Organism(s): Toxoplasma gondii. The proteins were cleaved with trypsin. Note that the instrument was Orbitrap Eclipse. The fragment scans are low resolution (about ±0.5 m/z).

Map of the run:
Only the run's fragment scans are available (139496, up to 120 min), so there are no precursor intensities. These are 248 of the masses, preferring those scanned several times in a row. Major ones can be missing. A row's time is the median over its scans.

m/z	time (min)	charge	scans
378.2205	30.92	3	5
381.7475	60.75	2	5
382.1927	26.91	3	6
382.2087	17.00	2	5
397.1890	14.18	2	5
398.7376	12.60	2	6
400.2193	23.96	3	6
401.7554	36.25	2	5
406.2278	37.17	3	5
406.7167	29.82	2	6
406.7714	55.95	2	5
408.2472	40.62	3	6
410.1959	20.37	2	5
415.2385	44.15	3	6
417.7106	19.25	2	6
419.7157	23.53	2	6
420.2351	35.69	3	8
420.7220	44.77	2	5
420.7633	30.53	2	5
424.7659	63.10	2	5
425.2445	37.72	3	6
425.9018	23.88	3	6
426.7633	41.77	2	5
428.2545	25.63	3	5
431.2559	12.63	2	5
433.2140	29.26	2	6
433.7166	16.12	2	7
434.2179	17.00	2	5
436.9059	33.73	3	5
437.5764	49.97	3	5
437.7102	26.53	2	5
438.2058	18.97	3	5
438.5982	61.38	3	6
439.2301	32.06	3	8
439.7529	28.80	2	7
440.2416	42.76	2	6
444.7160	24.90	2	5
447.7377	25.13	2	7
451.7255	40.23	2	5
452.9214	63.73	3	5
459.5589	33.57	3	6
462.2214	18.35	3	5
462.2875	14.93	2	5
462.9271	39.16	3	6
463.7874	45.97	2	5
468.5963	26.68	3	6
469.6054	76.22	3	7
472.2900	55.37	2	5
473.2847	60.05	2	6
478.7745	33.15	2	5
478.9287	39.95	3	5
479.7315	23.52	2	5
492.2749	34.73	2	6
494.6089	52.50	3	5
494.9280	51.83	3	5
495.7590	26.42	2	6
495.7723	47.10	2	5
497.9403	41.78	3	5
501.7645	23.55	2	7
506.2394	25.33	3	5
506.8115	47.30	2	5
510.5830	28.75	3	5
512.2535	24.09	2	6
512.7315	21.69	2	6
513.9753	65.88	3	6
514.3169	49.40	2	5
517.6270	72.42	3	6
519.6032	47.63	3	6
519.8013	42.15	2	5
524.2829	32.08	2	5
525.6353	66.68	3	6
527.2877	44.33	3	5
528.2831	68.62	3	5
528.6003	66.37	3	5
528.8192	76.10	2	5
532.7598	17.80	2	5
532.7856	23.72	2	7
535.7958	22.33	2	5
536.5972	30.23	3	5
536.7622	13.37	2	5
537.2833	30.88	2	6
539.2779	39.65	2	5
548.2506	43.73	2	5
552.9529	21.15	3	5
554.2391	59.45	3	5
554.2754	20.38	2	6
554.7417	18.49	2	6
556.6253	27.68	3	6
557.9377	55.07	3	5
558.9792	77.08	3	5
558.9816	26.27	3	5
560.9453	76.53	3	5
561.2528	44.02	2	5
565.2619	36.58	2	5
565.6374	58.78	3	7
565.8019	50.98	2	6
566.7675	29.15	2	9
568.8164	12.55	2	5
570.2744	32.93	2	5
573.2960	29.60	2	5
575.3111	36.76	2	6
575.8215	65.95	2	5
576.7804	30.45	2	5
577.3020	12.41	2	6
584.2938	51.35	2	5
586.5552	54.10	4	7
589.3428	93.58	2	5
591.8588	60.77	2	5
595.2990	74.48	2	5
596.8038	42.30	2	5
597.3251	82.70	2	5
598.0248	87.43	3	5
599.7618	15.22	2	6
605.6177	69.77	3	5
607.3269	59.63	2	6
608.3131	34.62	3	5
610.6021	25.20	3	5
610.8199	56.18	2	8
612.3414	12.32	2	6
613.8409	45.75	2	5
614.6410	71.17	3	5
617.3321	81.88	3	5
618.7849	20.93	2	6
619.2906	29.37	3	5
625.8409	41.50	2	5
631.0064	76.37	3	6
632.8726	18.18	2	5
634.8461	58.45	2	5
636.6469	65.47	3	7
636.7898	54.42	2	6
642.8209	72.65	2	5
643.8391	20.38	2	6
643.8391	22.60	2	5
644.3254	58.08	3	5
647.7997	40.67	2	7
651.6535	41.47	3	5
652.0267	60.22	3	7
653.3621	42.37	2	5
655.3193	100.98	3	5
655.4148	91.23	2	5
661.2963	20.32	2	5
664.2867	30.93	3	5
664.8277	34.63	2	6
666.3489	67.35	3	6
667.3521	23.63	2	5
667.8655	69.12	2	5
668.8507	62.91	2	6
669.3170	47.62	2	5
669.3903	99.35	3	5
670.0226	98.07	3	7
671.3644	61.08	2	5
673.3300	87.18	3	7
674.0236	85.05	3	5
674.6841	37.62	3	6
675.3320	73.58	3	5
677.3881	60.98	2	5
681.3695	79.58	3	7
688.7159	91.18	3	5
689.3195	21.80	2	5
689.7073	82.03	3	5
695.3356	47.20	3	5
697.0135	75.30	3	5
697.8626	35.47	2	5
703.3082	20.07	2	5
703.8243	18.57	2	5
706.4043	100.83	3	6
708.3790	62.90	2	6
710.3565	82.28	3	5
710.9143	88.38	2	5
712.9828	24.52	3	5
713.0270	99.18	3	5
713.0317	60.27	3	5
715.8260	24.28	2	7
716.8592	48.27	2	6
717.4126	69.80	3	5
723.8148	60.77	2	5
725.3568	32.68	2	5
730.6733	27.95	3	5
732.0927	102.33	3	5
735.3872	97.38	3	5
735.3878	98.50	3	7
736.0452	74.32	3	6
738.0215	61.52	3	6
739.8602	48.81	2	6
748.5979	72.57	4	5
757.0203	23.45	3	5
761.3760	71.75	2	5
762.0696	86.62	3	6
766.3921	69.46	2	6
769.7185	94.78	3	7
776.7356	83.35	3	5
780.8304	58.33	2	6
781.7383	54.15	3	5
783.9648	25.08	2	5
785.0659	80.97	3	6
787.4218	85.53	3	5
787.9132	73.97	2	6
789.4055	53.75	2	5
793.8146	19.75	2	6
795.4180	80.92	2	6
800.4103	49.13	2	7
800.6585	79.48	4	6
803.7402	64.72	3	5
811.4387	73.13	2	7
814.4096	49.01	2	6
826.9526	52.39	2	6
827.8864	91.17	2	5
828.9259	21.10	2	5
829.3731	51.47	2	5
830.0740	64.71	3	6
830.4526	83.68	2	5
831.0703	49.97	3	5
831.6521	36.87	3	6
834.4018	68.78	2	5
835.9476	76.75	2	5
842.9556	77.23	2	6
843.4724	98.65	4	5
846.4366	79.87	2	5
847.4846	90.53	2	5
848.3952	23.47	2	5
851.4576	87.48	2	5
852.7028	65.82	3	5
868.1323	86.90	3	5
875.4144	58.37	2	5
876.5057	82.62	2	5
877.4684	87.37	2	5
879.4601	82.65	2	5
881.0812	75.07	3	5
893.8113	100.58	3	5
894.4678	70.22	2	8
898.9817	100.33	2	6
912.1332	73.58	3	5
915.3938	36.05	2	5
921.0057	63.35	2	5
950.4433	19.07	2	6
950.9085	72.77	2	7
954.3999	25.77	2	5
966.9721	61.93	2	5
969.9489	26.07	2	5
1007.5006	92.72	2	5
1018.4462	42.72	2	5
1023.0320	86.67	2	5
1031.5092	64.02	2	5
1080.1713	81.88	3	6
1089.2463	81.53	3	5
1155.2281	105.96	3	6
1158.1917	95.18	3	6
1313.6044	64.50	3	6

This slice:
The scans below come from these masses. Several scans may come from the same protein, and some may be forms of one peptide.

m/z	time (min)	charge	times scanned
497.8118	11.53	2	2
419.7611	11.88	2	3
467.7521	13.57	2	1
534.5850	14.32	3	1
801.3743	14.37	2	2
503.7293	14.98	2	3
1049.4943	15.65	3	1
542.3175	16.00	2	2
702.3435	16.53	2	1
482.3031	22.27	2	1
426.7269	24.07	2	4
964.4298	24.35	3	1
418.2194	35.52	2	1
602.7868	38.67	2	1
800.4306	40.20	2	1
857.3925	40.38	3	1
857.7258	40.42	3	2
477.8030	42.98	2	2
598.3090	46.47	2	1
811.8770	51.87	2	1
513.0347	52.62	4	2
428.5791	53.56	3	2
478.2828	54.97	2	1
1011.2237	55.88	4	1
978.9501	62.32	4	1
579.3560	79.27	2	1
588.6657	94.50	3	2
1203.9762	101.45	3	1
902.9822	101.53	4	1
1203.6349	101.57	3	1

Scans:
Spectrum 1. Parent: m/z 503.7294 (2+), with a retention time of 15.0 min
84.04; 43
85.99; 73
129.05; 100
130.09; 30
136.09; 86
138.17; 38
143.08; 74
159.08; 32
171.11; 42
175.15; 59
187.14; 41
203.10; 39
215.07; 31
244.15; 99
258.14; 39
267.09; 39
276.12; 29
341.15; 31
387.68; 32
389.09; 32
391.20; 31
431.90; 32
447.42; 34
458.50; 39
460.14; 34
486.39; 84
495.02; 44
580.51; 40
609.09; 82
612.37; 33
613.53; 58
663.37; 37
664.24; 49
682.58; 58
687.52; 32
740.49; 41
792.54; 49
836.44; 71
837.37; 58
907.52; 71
Leading candidate: no peptide assigned

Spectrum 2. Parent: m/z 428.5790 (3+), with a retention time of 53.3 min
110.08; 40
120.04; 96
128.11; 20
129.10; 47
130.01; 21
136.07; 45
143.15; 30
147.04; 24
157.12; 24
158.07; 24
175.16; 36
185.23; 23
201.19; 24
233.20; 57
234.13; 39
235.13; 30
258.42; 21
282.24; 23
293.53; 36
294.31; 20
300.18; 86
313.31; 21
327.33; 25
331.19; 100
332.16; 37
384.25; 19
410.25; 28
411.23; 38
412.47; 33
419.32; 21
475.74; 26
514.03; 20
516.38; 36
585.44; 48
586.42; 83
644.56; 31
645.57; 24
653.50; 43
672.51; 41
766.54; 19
Leading candidate: unidentified

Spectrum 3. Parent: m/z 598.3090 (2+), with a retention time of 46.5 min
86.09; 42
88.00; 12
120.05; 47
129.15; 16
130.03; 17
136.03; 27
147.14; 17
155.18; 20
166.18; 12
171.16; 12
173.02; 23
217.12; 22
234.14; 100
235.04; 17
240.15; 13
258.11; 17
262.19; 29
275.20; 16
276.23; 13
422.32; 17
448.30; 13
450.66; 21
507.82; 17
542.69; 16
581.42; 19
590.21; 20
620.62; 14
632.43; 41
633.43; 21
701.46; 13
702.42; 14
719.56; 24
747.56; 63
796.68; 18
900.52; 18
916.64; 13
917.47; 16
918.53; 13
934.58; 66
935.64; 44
Leading candidate: NFSQSPLFQK
Reliability: 98%
Also possible: -
Peak annotations:
- y1, 147.14
- y2, 275.20
- y3, 422.32
- y5, 632.43
- y6, 719.56
- y8, 934.58
- b2, 262.19
- y1-18, 129.15
- y2-17, 258.11
- y6-18, 701.46
- y6-17, 702.42
- a2, 234.14
- Imm-L/I, 86.09
- Imm-F, 120.05
- y5 isotope, 633.43
- y8 isotope, 935.64

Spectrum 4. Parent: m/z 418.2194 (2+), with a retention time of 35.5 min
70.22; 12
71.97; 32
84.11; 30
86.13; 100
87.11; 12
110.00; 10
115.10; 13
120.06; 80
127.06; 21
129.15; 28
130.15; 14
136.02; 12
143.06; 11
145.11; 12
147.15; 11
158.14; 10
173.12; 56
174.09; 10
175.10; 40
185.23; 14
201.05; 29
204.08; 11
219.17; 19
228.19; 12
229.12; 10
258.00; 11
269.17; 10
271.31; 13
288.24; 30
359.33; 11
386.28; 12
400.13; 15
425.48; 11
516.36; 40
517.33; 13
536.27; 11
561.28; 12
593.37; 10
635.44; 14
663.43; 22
Leading candidate: no reliable match

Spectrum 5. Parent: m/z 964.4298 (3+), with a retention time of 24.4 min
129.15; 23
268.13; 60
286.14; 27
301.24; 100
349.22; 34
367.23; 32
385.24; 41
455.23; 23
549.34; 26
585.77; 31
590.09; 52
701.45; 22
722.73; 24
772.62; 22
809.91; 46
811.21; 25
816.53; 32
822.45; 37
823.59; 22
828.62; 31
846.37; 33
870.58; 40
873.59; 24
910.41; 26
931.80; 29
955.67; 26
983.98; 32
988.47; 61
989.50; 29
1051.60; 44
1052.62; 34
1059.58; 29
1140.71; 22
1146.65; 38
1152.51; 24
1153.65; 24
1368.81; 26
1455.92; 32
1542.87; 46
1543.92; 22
Leading candidate: KPASGSNGPLC(cam)ASSEETASAGDGDSQQPGK selected as M+1
Reliability: 70%
Also possible: KPASGSN(deam)GPLC(cam)ASSEETASAGDGDSQQPGK [20%]
Peak annotations under the best match:
- y3, 301.24
- y8, 816.53
- y10, 988.47
- y11, 1059.58
- y12, 1146.65
- b10^2+, 455.23
- b12, 1140.71
- b15^2+, 722.73
- y1-18, 129.15
- b11-18, 1051.60
- b17-18^2+, 828.62
- y10 isotope, 989.50
- b11-18 isotope, 1052.62

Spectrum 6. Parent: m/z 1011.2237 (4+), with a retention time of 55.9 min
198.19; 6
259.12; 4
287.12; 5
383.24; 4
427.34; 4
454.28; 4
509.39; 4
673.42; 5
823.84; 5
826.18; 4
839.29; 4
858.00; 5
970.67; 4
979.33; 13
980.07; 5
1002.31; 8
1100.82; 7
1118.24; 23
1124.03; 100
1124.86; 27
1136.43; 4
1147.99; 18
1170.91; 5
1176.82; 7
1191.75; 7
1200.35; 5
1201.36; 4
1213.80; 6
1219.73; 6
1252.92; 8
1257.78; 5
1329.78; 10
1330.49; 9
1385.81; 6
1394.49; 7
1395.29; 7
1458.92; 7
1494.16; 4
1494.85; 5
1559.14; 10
Leading candidate: GSAAVESAPGVEAQESGDQANEPVDRDGEGEWQVVTNKK selected as M+1
Reliability: 70%
Also possible: GSAAVESAPGVEAQESGDQANEPVDRDGEGEWQVVTN(deam)KK [5%]; GSAAVESAPGVEAQESGDQAN(deam)EPVDRDGEGEWQVVTNKK [5%]; something else [20%]
Peak annotations under the best match:
- y17^2+, 979.33
- y19^2+, 1100.82
- y20^2+, 1136.43
- y21^2+, 1200.35
- y22^2+, 1257.78
- y23^3+, 858.00
- y24^2+, 1329.78
- y25^2+, 1394.49
- b4, 287.12
- b8, 673.42
- b3-18, 198.19
- a4, 259.12

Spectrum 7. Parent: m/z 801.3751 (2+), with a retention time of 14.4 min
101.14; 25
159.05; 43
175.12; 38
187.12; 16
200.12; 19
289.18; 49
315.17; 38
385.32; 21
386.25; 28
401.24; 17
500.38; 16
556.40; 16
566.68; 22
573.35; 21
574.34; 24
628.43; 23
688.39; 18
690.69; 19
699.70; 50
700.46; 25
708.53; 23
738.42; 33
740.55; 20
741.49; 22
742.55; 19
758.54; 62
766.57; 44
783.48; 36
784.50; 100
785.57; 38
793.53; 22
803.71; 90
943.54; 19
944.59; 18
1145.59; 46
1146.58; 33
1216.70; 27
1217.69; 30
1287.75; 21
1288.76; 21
Leading candidate: SVQAASDSDLSHEQK
Reliability: 99%
Also possible: -
Peak annotations:
- y5, 628.43
- y6, 741.49
- y8, 943.54
- y10, 1145.59
- y10^2+, 573.35
- y11, 1216.70
- y12, 1287.75
- y13^2+, 708.53
- b2, 187.12
- b3, 315.17
- b4, 386.25
- a2, 159.05
- y10 isotope, 1146.58
- y12 isotope, 1288.76

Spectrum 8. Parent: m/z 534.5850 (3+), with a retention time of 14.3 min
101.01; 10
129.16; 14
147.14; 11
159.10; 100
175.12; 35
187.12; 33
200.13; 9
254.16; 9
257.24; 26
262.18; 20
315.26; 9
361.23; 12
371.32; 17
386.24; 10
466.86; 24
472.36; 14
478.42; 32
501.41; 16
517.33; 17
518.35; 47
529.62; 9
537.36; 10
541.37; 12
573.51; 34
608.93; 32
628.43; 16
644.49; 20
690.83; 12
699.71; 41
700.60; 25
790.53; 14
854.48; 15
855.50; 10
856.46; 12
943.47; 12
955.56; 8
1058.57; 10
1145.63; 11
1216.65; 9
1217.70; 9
Same neutral mass as scan 7, in a different charge state and at about the same time. Recurring here: scan 7's b2, b4, y5, y8, y10, y10^2+ and y11.
Leading candidate: SVQAASDSDLSHEQK
Reliability: 99%
Also possible: -
Peak annotations:
- y1, 147.14
- y4, 541.37
- y5, 628.43
- y6^2+, 371.32
- y7, 856.46
- y8, 943.47
- y8^2+, 472.36
- y9, 1058.57
- y9^2+, 529.62
- y10, 1145.63
- y10^2+, 573.51
- y11, 1216.65
- y11^2+, 608.93
- y12^2+, 644.49
- b2, 187.12
- b4, 386.24
- y1-18, 129.16
- y2-18, 257.24
- a2, 159.10
- b3 or y8^3+, 315.26

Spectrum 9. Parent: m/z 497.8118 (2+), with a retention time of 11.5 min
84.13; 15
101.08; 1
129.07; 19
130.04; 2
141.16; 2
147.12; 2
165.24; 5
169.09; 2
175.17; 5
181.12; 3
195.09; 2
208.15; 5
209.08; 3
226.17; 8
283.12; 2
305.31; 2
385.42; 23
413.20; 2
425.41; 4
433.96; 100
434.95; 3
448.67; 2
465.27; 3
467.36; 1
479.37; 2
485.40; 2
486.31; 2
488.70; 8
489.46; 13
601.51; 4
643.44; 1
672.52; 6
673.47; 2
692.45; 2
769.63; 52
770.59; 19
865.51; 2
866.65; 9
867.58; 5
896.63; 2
Leading candidate: KPPAAINKR
Reliability: 99%
Also possible: -
Peak annotations:
- y1, 175.17
- y5, 601.51
- y6, 672.52
- y7, 769.63
- y7^2+, 385.42
- y8, 866.65
- y8^2+, 433.96
- b2, 226.17
- b5, 465.27
- b2-18, 208.15
- b3-18, 305.31
- precursor-18^2+, 488.70
- y6 isotope, 673.47
- y7 isotope, 770.59
- y8 isotope, 867.58

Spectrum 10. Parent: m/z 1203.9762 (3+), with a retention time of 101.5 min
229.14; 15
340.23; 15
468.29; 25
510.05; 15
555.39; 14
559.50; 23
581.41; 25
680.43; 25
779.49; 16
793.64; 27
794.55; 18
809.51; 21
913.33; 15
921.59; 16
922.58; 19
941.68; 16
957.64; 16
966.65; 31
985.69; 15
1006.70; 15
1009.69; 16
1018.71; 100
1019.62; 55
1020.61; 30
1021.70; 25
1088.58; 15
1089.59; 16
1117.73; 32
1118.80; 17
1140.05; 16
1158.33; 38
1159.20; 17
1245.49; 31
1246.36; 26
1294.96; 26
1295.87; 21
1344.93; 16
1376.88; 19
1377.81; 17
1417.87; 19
Leading candidate: VELPLEQLVVSSPESAPSGEALC(cam)VVPQPHSILAR selected as M+1
Reliability: 90%
Also possible: -
Peak annotations:
- y5, 559.50
- y7, 793.64
- y8, 921.59
- y9, 1018.71
- y9^2+, 510.05
- y10, 1117.73
- y12, 1376.88
- y22^2+, 1158.33
- y24^2+, 1245.49
- b2, 229.14
- b7, 809.51
- b8, 922.58
- b26^2+, 1344.93
- y25^2+ or b12, 1294.96
- y7 isotope, 794.55
- y9 isotope, 1019.62
- y10 isotope, 1118.80
- y12 isotope, 1377.81

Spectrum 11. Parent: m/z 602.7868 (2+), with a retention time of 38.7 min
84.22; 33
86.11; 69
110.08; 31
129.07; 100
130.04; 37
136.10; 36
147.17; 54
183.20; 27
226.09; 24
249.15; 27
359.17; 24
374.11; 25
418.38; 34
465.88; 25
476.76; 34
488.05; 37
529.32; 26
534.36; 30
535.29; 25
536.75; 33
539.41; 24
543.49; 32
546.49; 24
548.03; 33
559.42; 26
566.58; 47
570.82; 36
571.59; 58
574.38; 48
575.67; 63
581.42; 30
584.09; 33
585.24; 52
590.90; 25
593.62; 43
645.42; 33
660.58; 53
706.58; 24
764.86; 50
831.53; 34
Leading candidate: M(ox)PEWAAAAVDK
Reliability: 99%
Also possible: -
Peak annotations:
- y1, 147.17
- y6, 574.38
- y7, 645.42
- y8, 831.53
- y10^2+, 529.32
- b3, 374.11
- y1-18, 129.07
- precursor-18^2+, 593.62

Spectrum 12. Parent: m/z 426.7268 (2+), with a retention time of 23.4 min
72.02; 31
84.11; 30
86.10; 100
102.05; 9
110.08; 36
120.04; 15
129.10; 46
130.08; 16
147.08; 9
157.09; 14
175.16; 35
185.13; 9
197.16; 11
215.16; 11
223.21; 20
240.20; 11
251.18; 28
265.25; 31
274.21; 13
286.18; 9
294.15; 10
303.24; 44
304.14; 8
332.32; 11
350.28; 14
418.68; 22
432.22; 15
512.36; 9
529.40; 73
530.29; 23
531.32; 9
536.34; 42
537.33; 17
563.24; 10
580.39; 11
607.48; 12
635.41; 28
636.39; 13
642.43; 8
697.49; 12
Leading candidate: not identified

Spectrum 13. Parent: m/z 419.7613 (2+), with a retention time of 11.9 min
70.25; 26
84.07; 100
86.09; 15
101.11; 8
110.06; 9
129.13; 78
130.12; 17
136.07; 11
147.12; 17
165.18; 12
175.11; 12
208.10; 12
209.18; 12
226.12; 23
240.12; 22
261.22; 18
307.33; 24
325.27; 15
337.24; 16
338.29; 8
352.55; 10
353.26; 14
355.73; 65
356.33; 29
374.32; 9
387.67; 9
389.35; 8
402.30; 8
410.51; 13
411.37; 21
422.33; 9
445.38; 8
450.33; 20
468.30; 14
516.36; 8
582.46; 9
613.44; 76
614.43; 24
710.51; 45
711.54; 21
Compared with scan 9, the neutral mass is about 156.10 Da lighter. Shared peaks include scan 9's b2. Shifted by that mass, divided by the ion's charge: that scan's y5 to 445.38 (y4 here), y6 to 516.36 (y5 here), y7 to 613.44 (y6 here), y7^2+ to 307.33 (y6^2+ here), y8 to 710.51 (y7 here).
Leading candidate: KPPAAINK
Reliability: 99%
Also possible: -
Peak annotations:
- y1, 147.12
- y2, 261.22
- y3, 374.32
- y4, 445.38
- y5, 516.36
- y6, 613.44
- y6^2+, 307.33
- y7, 710.51
- y7^2+, 355.73
- b2, 226.12
- y1-18, 129.13
- b2-18, 208.10
- b2-17, 209.18
- a1, 101.11
- Imm-P, 70.25
- Imm-L/I, 86.09
- y6 isotope, 614.43
- y7 isotope, 711.54

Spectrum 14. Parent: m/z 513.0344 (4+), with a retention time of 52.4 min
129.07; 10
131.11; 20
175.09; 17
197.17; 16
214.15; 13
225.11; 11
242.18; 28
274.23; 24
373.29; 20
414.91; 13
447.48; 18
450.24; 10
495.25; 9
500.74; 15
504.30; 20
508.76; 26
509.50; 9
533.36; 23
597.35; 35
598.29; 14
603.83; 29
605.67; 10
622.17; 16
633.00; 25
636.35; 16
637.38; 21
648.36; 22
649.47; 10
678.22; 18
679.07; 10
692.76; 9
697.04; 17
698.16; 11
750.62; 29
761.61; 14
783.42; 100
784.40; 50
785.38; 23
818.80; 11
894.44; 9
Leading candidate: AVAAAVASAAAEFVAM(ox)VLKSR
Reliability: 65%
Also possible: something else [35%]
Peak annotations:
- y1, 175.09
- b3, 242.18
- b10, 783.42
- b19^2+, 894.44
- y3-17, 373.29
- a3, 214.15
- precursor-18^4+, 508.76
- b10 isotope, 784.40

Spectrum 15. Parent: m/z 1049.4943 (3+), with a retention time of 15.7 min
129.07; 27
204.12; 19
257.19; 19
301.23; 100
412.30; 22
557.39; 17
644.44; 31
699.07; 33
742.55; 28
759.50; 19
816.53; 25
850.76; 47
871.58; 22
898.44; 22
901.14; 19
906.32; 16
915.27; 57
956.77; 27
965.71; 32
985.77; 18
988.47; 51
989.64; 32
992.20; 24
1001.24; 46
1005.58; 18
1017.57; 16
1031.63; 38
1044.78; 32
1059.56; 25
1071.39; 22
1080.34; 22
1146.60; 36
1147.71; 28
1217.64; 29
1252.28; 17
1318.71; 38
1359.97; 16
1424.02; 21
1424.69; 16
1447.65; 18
Leading candidate: KKKPASGSNGPLC(cam)ASSEETASAGDGDSQQPGK
Reliability: 99%
Also possible: -
Peak annotations:
- y2, 204.12
- y3, 301.23
- y5, 557.39
- y6, 644.44
- y7, 759.50
- y8, 816.53
- y10, 988.47
- y11, 1059.56
- y12, 1146.60
- y13, 1217.64
- y14, 1318.71
- y15, 1447.65
- b2, 257.19
- b14^2+, 699.07
- b15^2+, 742.55
- b17^2+, 850.76
- b18^2+, 915.27
- b19^2+, 965.71
- b20^2+, 1001.24
- b21^2+, 1044.78
- b22^2+, 1080.34
- b26^2+, 1252.28
- b28^2+, 1359.97
- b29^2+, 1424.02
- y4-17, 412.30
- b18-18^2+, 906.32
- b19-18^2+, 956.77
- b20-18^2+, 992.20
- b22-18^2+, 1071.39
- b2^2+ or y1-18, 129.07
- y10 isotope, 989.64

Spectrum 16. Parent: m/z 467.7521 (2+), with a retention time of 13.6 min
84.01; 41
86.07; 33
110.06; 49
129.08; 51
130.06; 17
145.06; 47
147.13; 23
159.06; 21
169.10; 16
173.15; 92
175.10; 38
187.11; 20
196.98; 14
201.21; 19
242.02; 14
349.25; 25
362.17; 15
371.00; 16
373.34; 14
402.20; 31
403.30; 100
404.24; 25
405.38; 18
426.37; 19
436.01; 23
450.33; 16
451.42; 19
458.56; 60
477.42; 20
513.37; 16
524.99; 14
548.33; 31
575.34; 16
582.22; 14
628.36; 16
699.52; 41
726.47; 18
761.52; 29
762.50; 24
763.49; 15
Leading candidate: unknown

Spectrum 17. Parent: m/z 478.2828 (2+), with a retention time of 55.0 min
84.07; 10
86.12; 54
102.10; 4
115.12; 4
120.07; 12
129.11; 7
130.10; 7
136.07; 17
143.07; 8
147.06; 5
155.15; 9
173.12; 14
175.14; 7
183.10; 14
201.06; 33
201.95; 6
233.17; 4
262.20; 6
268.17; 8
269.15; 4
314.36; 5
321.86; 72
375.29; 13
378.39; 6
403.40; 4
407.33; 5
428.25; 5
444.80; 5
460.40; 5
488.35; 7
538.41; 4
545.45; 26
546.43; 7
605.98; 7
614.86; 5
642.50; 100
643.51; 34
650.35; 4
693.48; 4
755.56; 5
Leading candidate: EALPGLLSR
Reliability: 99%
Also possible: -
Peak annotations:
- y1, 175.14
- y2, 262.20
- y3, 375.29
- y4, 488.35
- y5, 545.45
- y6, 642.50
- y6^2+, 321.86
- y7, 755.56
- y7^2+, 378.39
- b2, 201.06
- b3, 314.36
- b2-18, 183.10
- a1, 102.10
- a2, 173.12
- Imm-L/I, 86.12
- y5 isotope, 546.43
- y6 isotope, 643.51

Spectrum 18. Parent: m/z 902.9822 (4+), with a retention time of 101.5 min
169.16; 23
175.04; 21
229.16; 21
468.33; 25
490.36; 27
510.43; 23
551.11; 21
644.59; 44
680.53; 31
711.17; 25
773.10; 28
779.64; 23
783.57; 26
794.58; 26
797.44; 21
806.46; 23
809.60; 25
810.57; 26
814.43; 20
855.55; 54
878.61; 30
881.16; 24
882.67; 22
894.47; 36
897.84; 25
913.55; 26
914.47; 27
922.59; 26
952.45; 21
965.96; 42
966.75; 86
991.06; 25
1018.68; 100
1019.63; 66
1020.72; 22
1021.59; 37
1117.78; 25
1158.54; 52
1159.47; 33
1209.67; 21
Leading candidate: VELPLEQLVVSSPESAPSGEALC(cam)VVPQPHSILAR
Reliability: 90%
Also possible: -
Peak annotations:
- y1, 175.04
- y9, 1018.68
- y10, 1117.78
- y18^2+, 965.96
- y18^3+, 644.59
- y22^2+, 1158.54
- b2, 229.16
- b7, 809.60
- b8, 922.59
- b9, 1021.59
- y9 isotope, 1019.63

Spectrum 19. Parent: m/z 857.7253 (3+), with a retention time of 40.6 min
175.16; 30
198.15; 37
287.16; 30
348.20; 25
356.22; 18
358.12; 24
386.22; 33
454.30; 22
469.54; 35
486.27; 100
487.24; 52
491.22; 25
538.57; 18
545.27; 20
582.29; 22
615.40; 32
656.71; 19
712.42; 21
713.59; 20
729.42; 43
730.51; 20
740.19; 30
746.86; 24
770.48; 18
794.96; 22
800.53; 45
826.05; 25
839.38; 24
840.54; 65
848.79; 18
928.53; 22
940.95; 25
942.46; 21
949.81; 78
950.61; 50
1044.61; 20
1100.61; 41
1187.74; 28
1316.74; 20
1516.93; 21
Leading candidate: GSAAVESAPGVEAQESGDQANEPVDR selected as M+1
Reliability: 98%
Also possible: -
Peak annotations:
- y1, 175.16
- y4, 486.27
- y5, 615.40
- y6, 729.42
- y7, 800.53
- y8, 928.53
- y10, 1100.61
- y11, 1187.74
- y12, 1316.74
- y18^2+, 949.81
- b4, 287.16
- b5, 386.22
- b9, 770.48
- y6-17, 712.42
- b3-18, 198.15
- y6 isotope, 730.51

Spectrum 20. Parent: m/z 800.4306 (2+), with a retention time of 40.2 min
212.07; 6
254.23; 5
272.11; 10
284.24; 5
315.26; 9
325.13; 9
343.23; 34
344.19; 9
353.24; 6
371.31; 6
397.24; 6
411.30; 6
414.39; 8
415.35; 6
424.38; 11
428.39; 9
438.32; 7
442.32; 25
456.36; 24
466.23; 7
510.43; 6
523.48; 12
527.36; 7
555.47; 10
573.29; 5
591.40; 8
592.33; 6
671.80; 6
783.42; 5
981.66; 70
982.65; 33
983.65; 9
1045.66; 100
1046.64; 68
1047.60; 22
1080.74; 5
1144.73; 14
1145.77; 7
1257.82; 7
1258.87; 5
Leading candidate: IASALVPTQQPAM(ox)TR
Reliability: 90%
Also possible: -
Peak annotations:
- y5, 591.40
- y7^2+, 424.38
- y9, 1045.66
- y9^2+, 523.48
- y10, 1144.73
- y11, 1257.82
- b3, 272.11
- b4, 343.23
- b5, 456.36
- b6, 555.47
- b3-18, 254.23
- b5-18, 438.32
- a4, 315.26
- a5, 428.39
- a6, 527.36
- a10, 981.66
- y9 isotope, 1046.64
- y10 isotope, 1145.77
- y11 isotope, 1258.87

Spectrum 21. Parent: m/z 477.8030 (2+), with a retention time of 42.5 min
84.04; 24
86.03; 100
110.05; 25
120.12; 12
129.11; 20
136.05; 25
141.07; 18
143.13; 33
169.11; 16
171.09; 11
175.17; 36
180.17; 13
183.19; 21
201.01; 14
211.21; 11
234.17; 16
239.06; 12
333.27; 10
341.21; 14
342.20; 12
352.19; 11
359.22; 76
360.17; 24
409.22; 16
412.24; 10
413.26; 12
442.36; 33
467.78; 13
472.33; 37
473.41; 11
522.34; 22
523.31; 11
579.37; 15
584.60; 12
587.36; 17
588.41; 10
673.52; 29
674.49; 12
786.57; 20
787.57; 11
Leading candidate: APLLQVVSK
Reliability: 99%
Also possible: -
Peak annotations:
- y2, 234.17
- y3, 333.27
- y6, 673.52
- y7, 786.57
- y8^2+, 442.36
- b2, 169.11
- y1-18, 129.11
- a2, 141.07
- Imm-L/I, 86.03
- y6 isotope, 674.49
- y7 isotope, 787.57

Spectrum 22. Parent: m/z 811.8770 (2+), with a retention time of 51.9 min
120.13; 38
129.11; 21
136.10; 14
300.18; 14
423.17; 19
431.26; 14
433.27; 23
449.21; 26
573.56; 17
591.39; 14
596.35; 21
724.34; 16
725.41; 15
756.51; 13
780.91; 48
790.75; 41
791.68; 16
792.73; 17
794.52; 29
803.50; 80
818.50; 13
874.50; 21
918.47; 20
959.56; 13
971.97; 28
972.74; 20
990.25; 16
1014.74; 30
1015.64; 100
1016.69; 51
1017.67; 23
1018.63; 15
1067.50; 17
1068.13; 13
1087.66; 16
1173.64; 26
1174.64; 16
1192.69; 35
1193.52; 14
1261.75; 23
Leading candidate: QSFSSAGFSQFSSQK
Reliability: 90%
Also possible: -
Peak annotations:
- y4, 449.21
- y5, 596.35
- y6, 724.34
- y9, 1015.64
- y11, 1173.64
- b12, 1261.75
- y1-18, 129.11
- y4-18, 431.26
- b4-17, 433.27
- b6-17, 591.39
- b8-18 or y7-17, 794.52
- Imm-F, 120.13
- y9 isotope, 1016.69

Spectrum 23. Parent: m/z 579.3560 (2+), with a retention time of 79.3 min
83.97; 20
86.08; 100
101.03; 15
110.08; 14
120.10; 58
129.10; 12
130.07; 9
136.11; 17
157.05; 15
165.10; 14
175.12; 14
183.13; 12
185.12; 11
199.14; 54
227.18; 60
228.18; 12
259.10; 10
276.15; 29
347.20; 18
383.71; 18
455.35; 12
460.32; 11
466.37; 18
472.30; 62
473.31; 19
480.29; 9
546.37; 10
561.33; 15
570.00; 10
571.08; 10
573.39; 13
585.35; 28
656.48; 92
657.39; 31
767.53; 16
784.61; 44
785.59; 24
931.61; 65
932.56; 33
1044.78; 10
Leading candidate: ILFQALPSLR
Reliability: 99%
Also possible: -
Peak annotations:
- y1, 175.12
- y4, 472.30
- y5, 585.35
- y6, 656.48
- y7, 784.61
- y8, 931.61
- y8^2+, 466.37
- y9, 1044.78
- b2, 227.18
- b5, 573.39
- y1-18, 157.05
- y4-17, 455.35
- y7-17, 767.53
- a2, 199.14
- Imm-F, 120.10
- y4 isotope, 473.31
- y6 isotope, 657.39
- y7 isotope, 785.59
- y8 isotope, 932.56

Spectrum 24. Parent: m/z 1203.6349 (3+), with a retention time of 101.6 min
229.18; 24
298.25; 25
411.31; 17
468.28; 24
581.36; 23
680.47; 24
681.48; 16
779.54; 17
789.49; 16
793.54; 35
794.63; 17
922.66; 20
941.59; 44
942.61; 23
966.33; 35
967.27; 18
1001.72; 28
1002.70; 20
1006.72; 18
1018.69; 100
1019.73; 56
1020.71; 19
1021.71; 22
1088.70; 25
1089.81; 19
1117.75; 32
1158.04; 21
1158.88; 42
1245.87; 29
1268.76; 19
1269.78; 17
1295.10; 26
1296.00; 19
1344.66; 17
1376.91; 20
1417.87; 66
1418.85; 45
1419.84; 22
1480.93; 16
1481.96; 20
The same neutral mass as scan 18, at another charge and at about the same time. Shared peaks include that scan's b2, b8, b9, y9, y10 and y18^2+.
Leading candidate: VELPLEQLVVSSPESAPSGEALC(cam)VVPQPHSILAR
Reliability: 90%
Also possible: -
Peak annotations:
- y7, 793.54
- y9, 1018.69
- y10, 1117.75
- y12, 1376.91
- y18^2+, 966.33
- y19^2+, 1001.72
- y22^2+, 1158.04
- y25^2+, 1295.10
- b2, 229.18
- b8, 922.66
- b9, 1021.71
- a4, 411.31
- b26^2+ or y26^2+, 1344.66
- y7 isotope, 794.63
- y9 isotope, 1019.73

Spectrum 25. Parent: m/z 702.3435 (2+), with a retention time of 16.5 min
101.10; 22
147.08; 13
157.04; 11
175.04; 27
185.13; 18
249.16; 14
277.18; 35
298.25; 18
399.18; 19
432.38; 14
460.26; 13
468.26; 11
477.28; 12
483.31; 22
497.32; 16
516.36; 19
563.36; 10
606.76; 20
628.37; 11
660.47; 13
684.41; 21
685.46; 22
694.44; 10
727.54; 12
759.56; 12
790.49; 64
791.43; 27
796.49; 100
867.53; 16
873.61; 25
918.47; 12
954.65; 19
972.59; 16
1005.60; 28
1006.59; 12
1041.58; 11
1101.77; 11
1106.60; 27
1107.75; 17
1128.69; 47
Leading candidate: SPLTSQPTDSSQR
Reliability: 99%
Also possible: -
Peak annotations:
- y1, 175.04
- y4, 477.28
- y7, 790.49
- y8, 918.47
- y9, 1005.60
- y10, 1106.60
- b2, 185.13
- b3, 298.25
- b4, 399.18
- b11, 1101.77
- b5-18, 468.26
- b7-17, 694.44
- a2 or y1-18, 157.04
- y7 isotope, 791.43
- y9 isotope, 1006.59
- y10 isotope, 1107.75

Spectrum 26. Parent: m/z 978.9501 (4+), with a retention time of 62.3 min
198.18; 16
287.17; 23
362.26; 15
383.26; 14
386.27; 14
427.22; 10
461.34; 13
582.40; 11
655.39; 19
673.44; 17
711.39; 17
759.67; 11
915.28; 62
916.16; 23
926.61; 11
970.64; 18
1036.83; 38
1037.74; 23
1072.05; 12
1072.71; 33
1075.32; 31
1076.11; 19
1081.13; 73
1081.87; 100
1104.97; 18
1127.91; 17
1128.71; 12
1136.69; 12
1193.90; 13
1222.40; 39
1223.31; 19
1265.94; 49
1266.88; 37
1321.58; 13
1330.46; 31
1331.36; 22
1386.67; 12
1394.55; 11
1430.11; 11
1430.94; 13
Leading candidate: GSAAVESAPGVEAQESGDQANEPVDRDGEGEWQVVTNK
Reliability: 90%
Also possible: -
Peak annotations:
- y3, 362.26
- y4, 461.34
- y13^2+, 759.67
- y16^2+, 915.28
- y18^2+, 1036.83
- y19^2+, 1072.05
- y21^2+, 1193.90
- y22^2+, 1222.40
- y23^2+, 1265.94
- y24^2+, 1330.46
- y25^2+, 1394.55
- y26^2+, 1430.11
- y30^3+, 1081.13
- y31^3+, 1104.97
- b4, 287.17
- b5, 386.27
- b8, 673.44
- b11, 926.61
- b3-18, 198.18
- b8-18, 655.39
- y24-17^2+ or y24-18^2+, 1321.58

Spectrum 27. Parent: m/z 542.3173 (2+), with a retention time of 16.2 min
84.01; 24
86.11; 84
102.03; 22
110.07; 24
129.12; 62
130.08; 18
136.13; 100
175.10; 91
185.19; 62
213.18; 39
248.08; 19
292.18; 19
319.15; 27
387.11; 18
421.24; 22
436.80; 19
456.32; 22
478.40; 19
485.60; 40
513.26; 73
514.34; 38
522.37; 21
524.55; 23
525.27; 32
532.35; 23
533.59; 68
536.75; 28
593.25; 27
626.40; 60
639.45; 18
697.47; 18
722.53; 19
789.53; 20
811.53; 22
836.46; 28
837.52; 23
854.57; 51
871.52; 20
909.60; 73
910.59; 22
Leading candidate: IVSQIRPDR
Reliability: 45%
Also possible: something else [55%]
Peak annotations:
- y1, 175.10
- y3, 387.11
- y7, 871.52
- y8^2+, 485.60
- b2, 213.18
- b6, 697.47
- b8, 909.60
- y5-17, 639.45
- a2, 185.19
- precursor-18^2+, 533.59
- b8 isotope, 910.59

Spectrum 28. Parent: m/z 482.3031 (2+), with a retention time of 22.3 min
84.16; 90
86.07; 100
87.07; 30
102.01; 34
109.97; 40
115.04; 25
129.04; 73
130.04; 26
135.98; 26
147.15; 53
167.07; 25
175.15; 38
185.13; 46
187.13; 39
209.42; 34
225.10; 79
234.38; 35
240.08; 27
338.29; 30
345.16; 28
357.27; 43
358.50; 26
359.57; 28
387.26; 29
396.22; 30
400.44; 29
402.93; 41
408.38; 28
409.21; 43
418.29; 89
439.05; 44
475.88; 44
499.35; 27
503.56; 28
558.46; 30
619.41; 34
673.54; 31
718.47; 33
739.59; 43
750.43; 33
Leading candidate: SHLAPIVVK
Reliability: 99%
Also possible: -
Peak annotations:
- y1, 147.15
- y3, 345.16
- y7, 739.59
- y8^2+, 439.05
- b2, 225.10
- b3, 338.29
- b4, 409.21
- b6, 619.41
- b7, 718.47
- Imm-L/I, 86.07
- Imm-H, 109.97

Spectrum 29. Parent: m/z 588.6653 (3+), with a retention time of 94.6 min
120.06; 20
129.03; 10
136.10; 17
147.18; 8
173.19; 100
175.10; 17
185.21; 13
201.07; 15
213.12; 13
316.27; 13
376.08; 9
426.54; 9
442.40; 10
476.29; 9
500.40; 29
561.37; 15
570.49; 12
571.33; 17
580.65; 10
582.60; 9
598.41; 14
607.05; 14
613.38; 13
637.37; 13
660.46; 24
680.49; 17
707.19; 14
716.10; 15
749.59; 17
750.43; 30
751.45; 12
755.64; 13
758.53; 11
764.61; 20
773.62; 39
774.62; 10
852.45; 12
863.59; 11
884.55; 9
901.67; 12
Leading candidate: KSEYELLQLVETAIK
Reliability: 99%
Also possible: -
Peak annotations:
- y1, 147.18
- y5, 561.37
- y6, 660.46
- y7, 773.62
- y8, 901.67
- b3^2+, 173.19
- b5, 637.37
- b6, 750.43
- b7, 863.59
- y8-17, 884.55
- Imm-Y, 136.10
- b6 isotope, 751.45
- y7 isotope, 774.62

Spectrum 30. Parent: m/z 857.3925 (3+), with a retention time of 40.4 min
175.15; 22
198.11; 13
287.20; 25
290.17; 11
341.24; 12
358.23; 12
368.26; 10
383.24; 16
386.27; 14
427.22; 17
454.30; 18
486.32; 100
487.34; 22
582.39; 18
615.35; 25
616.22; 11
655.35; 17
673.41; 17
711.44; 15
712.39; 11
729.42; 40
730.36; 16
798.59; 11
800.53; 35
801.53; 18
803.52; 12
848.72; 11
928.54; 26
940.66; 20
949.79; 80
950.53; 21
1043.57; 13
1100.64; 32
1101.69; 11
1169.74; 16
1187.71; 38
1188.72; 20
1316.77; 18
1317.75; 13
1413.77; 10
Relative to scan 26, this peptide measures about 1342.62 Da lighter. Recurring here: scan 26's b4, b5 and b8.
Leading candidate: GSAAVESAPGVEAQESGDQANEPVDR
Reliability: 99%
Also possible: -
Peak annotations:
- y1, 175.15
- y2, 290.17
- y4, 486.32
- y5, 615.35
- y6, 729.42
- y7, 800.53
- y8, 928.54
- y9, 1043.57
- y10, 1100.64
- y11, 1187.71
- y12, 1316.77
- y18^2+, 949.79
- b4, 287.20
- b5, 386.27
- b8, 673.41
- y6-18, 711.44
- y18-18^2+, 940.66
- b3-18, 198.11
- b5-18, 368.26
- b8-18, 655.35
- y5 isotope, 616.22
- y6 isotope, 730.36
- y7 isotope, 801.53
- y10 isotope, 1101.69
- y11 isotope, 1188.72
- y12 isotope, 1317.75

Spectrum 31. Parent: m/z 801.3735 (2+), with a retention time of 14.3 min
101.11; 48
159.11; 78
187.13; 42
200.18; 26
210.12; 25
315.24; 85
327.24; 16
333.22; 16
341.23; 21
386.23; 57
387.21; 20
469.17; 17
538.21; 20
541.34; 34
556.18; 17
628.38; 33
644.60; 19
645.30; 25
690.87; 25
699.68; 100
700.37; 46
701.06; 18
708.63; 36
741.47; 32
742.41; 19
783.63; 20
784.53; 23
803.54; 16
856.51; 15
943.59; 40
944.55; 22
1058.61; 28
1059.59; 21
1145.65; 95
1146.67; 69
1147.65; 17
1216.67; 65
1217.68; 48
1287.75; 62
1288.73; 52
The same neutral mass as scan 8, in a different charge state and at about the same time. The peaks in common include scan 8's y4, y5, y7, y8, y9, y10, y11 and y12^2+.
Leading candidate: SVQAASDSDLSHEQK
Reliability: 99%
Also possible: -
Peak annotations:
- y4, 541.34
- y5, 628.38
- y6, 741.47
- y7, 856.51
- y8, 943.59
- y9, 1058.61
- y10, 1145.65
- y11, 1216.67
- y12, 1287.75
- y12^2+, 644.60
- y13^2+, 708.63
- b2, 187.13
- b3, 315.24
- b4, 386.23
- a2, 159.11
- b4 isotope, 387.21
- y6 isotope, 742.41
- y8 isotope, 944.55
- y9 isotope, 1059.59
- y10 isotope, 1146.67
- y11 isotope, 1217.68
- y12 isotope, 1288.73

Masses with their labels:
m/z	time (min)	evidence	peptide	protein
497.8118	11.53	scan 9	KPPAAINKR	Transmembrane protein (A0A125YYL4)
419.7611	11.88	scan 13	KPPAAINK	Transmembrane protein (A0A125YYL4)
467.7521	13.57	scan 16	unknown	-
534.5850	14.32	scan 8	SVQAASDSDLSHEQK	CDP-diacylglycerol--inositol 3-phosphatidyltransferase (A0A125YUF8)
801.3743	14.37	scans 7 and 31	SVQAASDSDLSHEQK	CDP-diacylglycerol--inositol 3-phosphatidyltransferase (A0A125YUF8)
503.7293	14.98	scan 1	unknown	-
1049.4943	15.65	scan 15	KKKPASGSNGPLC(cam)ASSEETASAGDGDSQQPGK	Transmembrane protein (A0A125YYL4)
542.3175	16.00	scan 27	IVSQIRPDR (only a guess)	-
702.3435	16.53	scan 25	SPLTSQPTDSSQR	Uncharacterized protein (A0A125YXS1)
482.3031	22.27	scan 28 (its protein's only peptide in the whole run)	SHLAPIVVK	DNA/RNA-binding protein KIN17 domain-containing protein (S8FBG8) (rests on one peptide)
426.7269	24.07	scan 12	unknown	-
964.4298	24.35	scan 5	KPASGSNGPLC(cam)ASSEETASAGDGDSQQPGK selected as M+1 (uncertain)	Transmembrane protein (A0A125YYL4)
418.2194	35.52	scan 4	unknown	-
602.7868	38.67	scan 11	M(ox)PEWAAAAVDK	Transmembrane protein (A0A125YYL4)
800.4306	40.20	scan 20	IASALVPTQQPAM(ox)TR	ATP synthase F0 subunit 9, putative (A0A125YJV3)
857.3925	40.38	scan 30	GSAAVESAPGVEAQESGDQANEPVDR	Transmembrane protein (A0A125YYL4)
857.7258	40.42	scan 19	GSAAVESAPGVEAQESGDQANEPVDR selected as M+1	Transmembrane protein (A0A125YYL4)
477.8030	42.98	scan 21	APLLQVVSK	Ribosome biogenesis protein NOP53 (S8F4Y5)
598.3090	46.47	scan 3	NFSQSPLFQK	ATP synthase F0 subunit 9, putative (A0A125YJV3)
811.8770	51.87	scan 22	QSFSSAGFSQFSSQK	ATP synthase F0 subunit 9, putative (A0A125YJV3)
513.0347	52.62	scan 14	AVAAAVASAAAEFVAM(ox)VLKSR (uncertain)	AP2VIIA7, if the peptide is right
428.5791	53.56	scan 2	unknown	-
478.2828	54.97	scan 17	EALPGLLSR	ATP synthase F0 subunit 9, putative (A0A125YJV3)
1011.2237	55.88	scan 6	GSAAVESAPGVEAQESGDQANEPVDRDGEGEWQVVTNKK selected as M+1 (modification uncertain)	Transmembrane protein (A0A125YYL4)
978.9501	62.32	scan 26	GSAAVESAPGVEAQESGDQANEPVDRDGEGEWQVVTNK	Transmembrane protein (A0A125YYL4)
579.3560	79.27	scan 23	ILFQALPSLR	Serine/threonine protein phosphatase, related protein (S8F046)
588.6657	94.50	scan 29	KSEYELLQLVETAIK	Uncharacterized protein (A0A125YXS1)
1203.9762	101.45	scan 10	VELPLEQLVVSSPESAPSGEALC(cam)VVPQPHSILAR selected as M+1	Serine/threonine protein phosphatase, related protein (S8F046)
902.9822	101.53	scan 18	VELPLEQLVVSSPESAPSGEALC(cam)VVPQPHSILAR	Serine/threonine protein phosphatase, related protein (S8F046)
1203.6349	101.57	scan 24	VELPLEQLVVSSPESAPSGEALC(cam)VVPQPHSILAR	Serine/threonine protein phosphatase, related protein (S8F046)

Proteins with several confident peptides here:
- Scans 3, 17, 20 and 22: 4 peptides of ATP synthase F0 subunit 9, putative (TGME49_249720, A0A125YJV3). These scans cover residues 18-41, 49-58 and 68-82 of its 166 residues.
- Scans 5, 6, 9, 11, 13, 15, 19, 26 and 30: 8 peptides of Transmembrane protein (TGME49_295630, A0A125YYL4). These scans cover residues 5-15, 56-64, 73-104 and 112-150 of its 155 residues.
- Scans 10, 18, 23 and 24: 2 peptides of Serine/threonine protein phosphatase, related protein (TGME49_234220, S8F046). These scans cover residues 410-419 and 919-952 of its 1072 residues.
- Scans 25 and 29: 2 peptides of Uncharacterized protein (TGME49_288570, A0A125YXS1). These scans cover residues 101-113 and 351-365 of its 417 residues.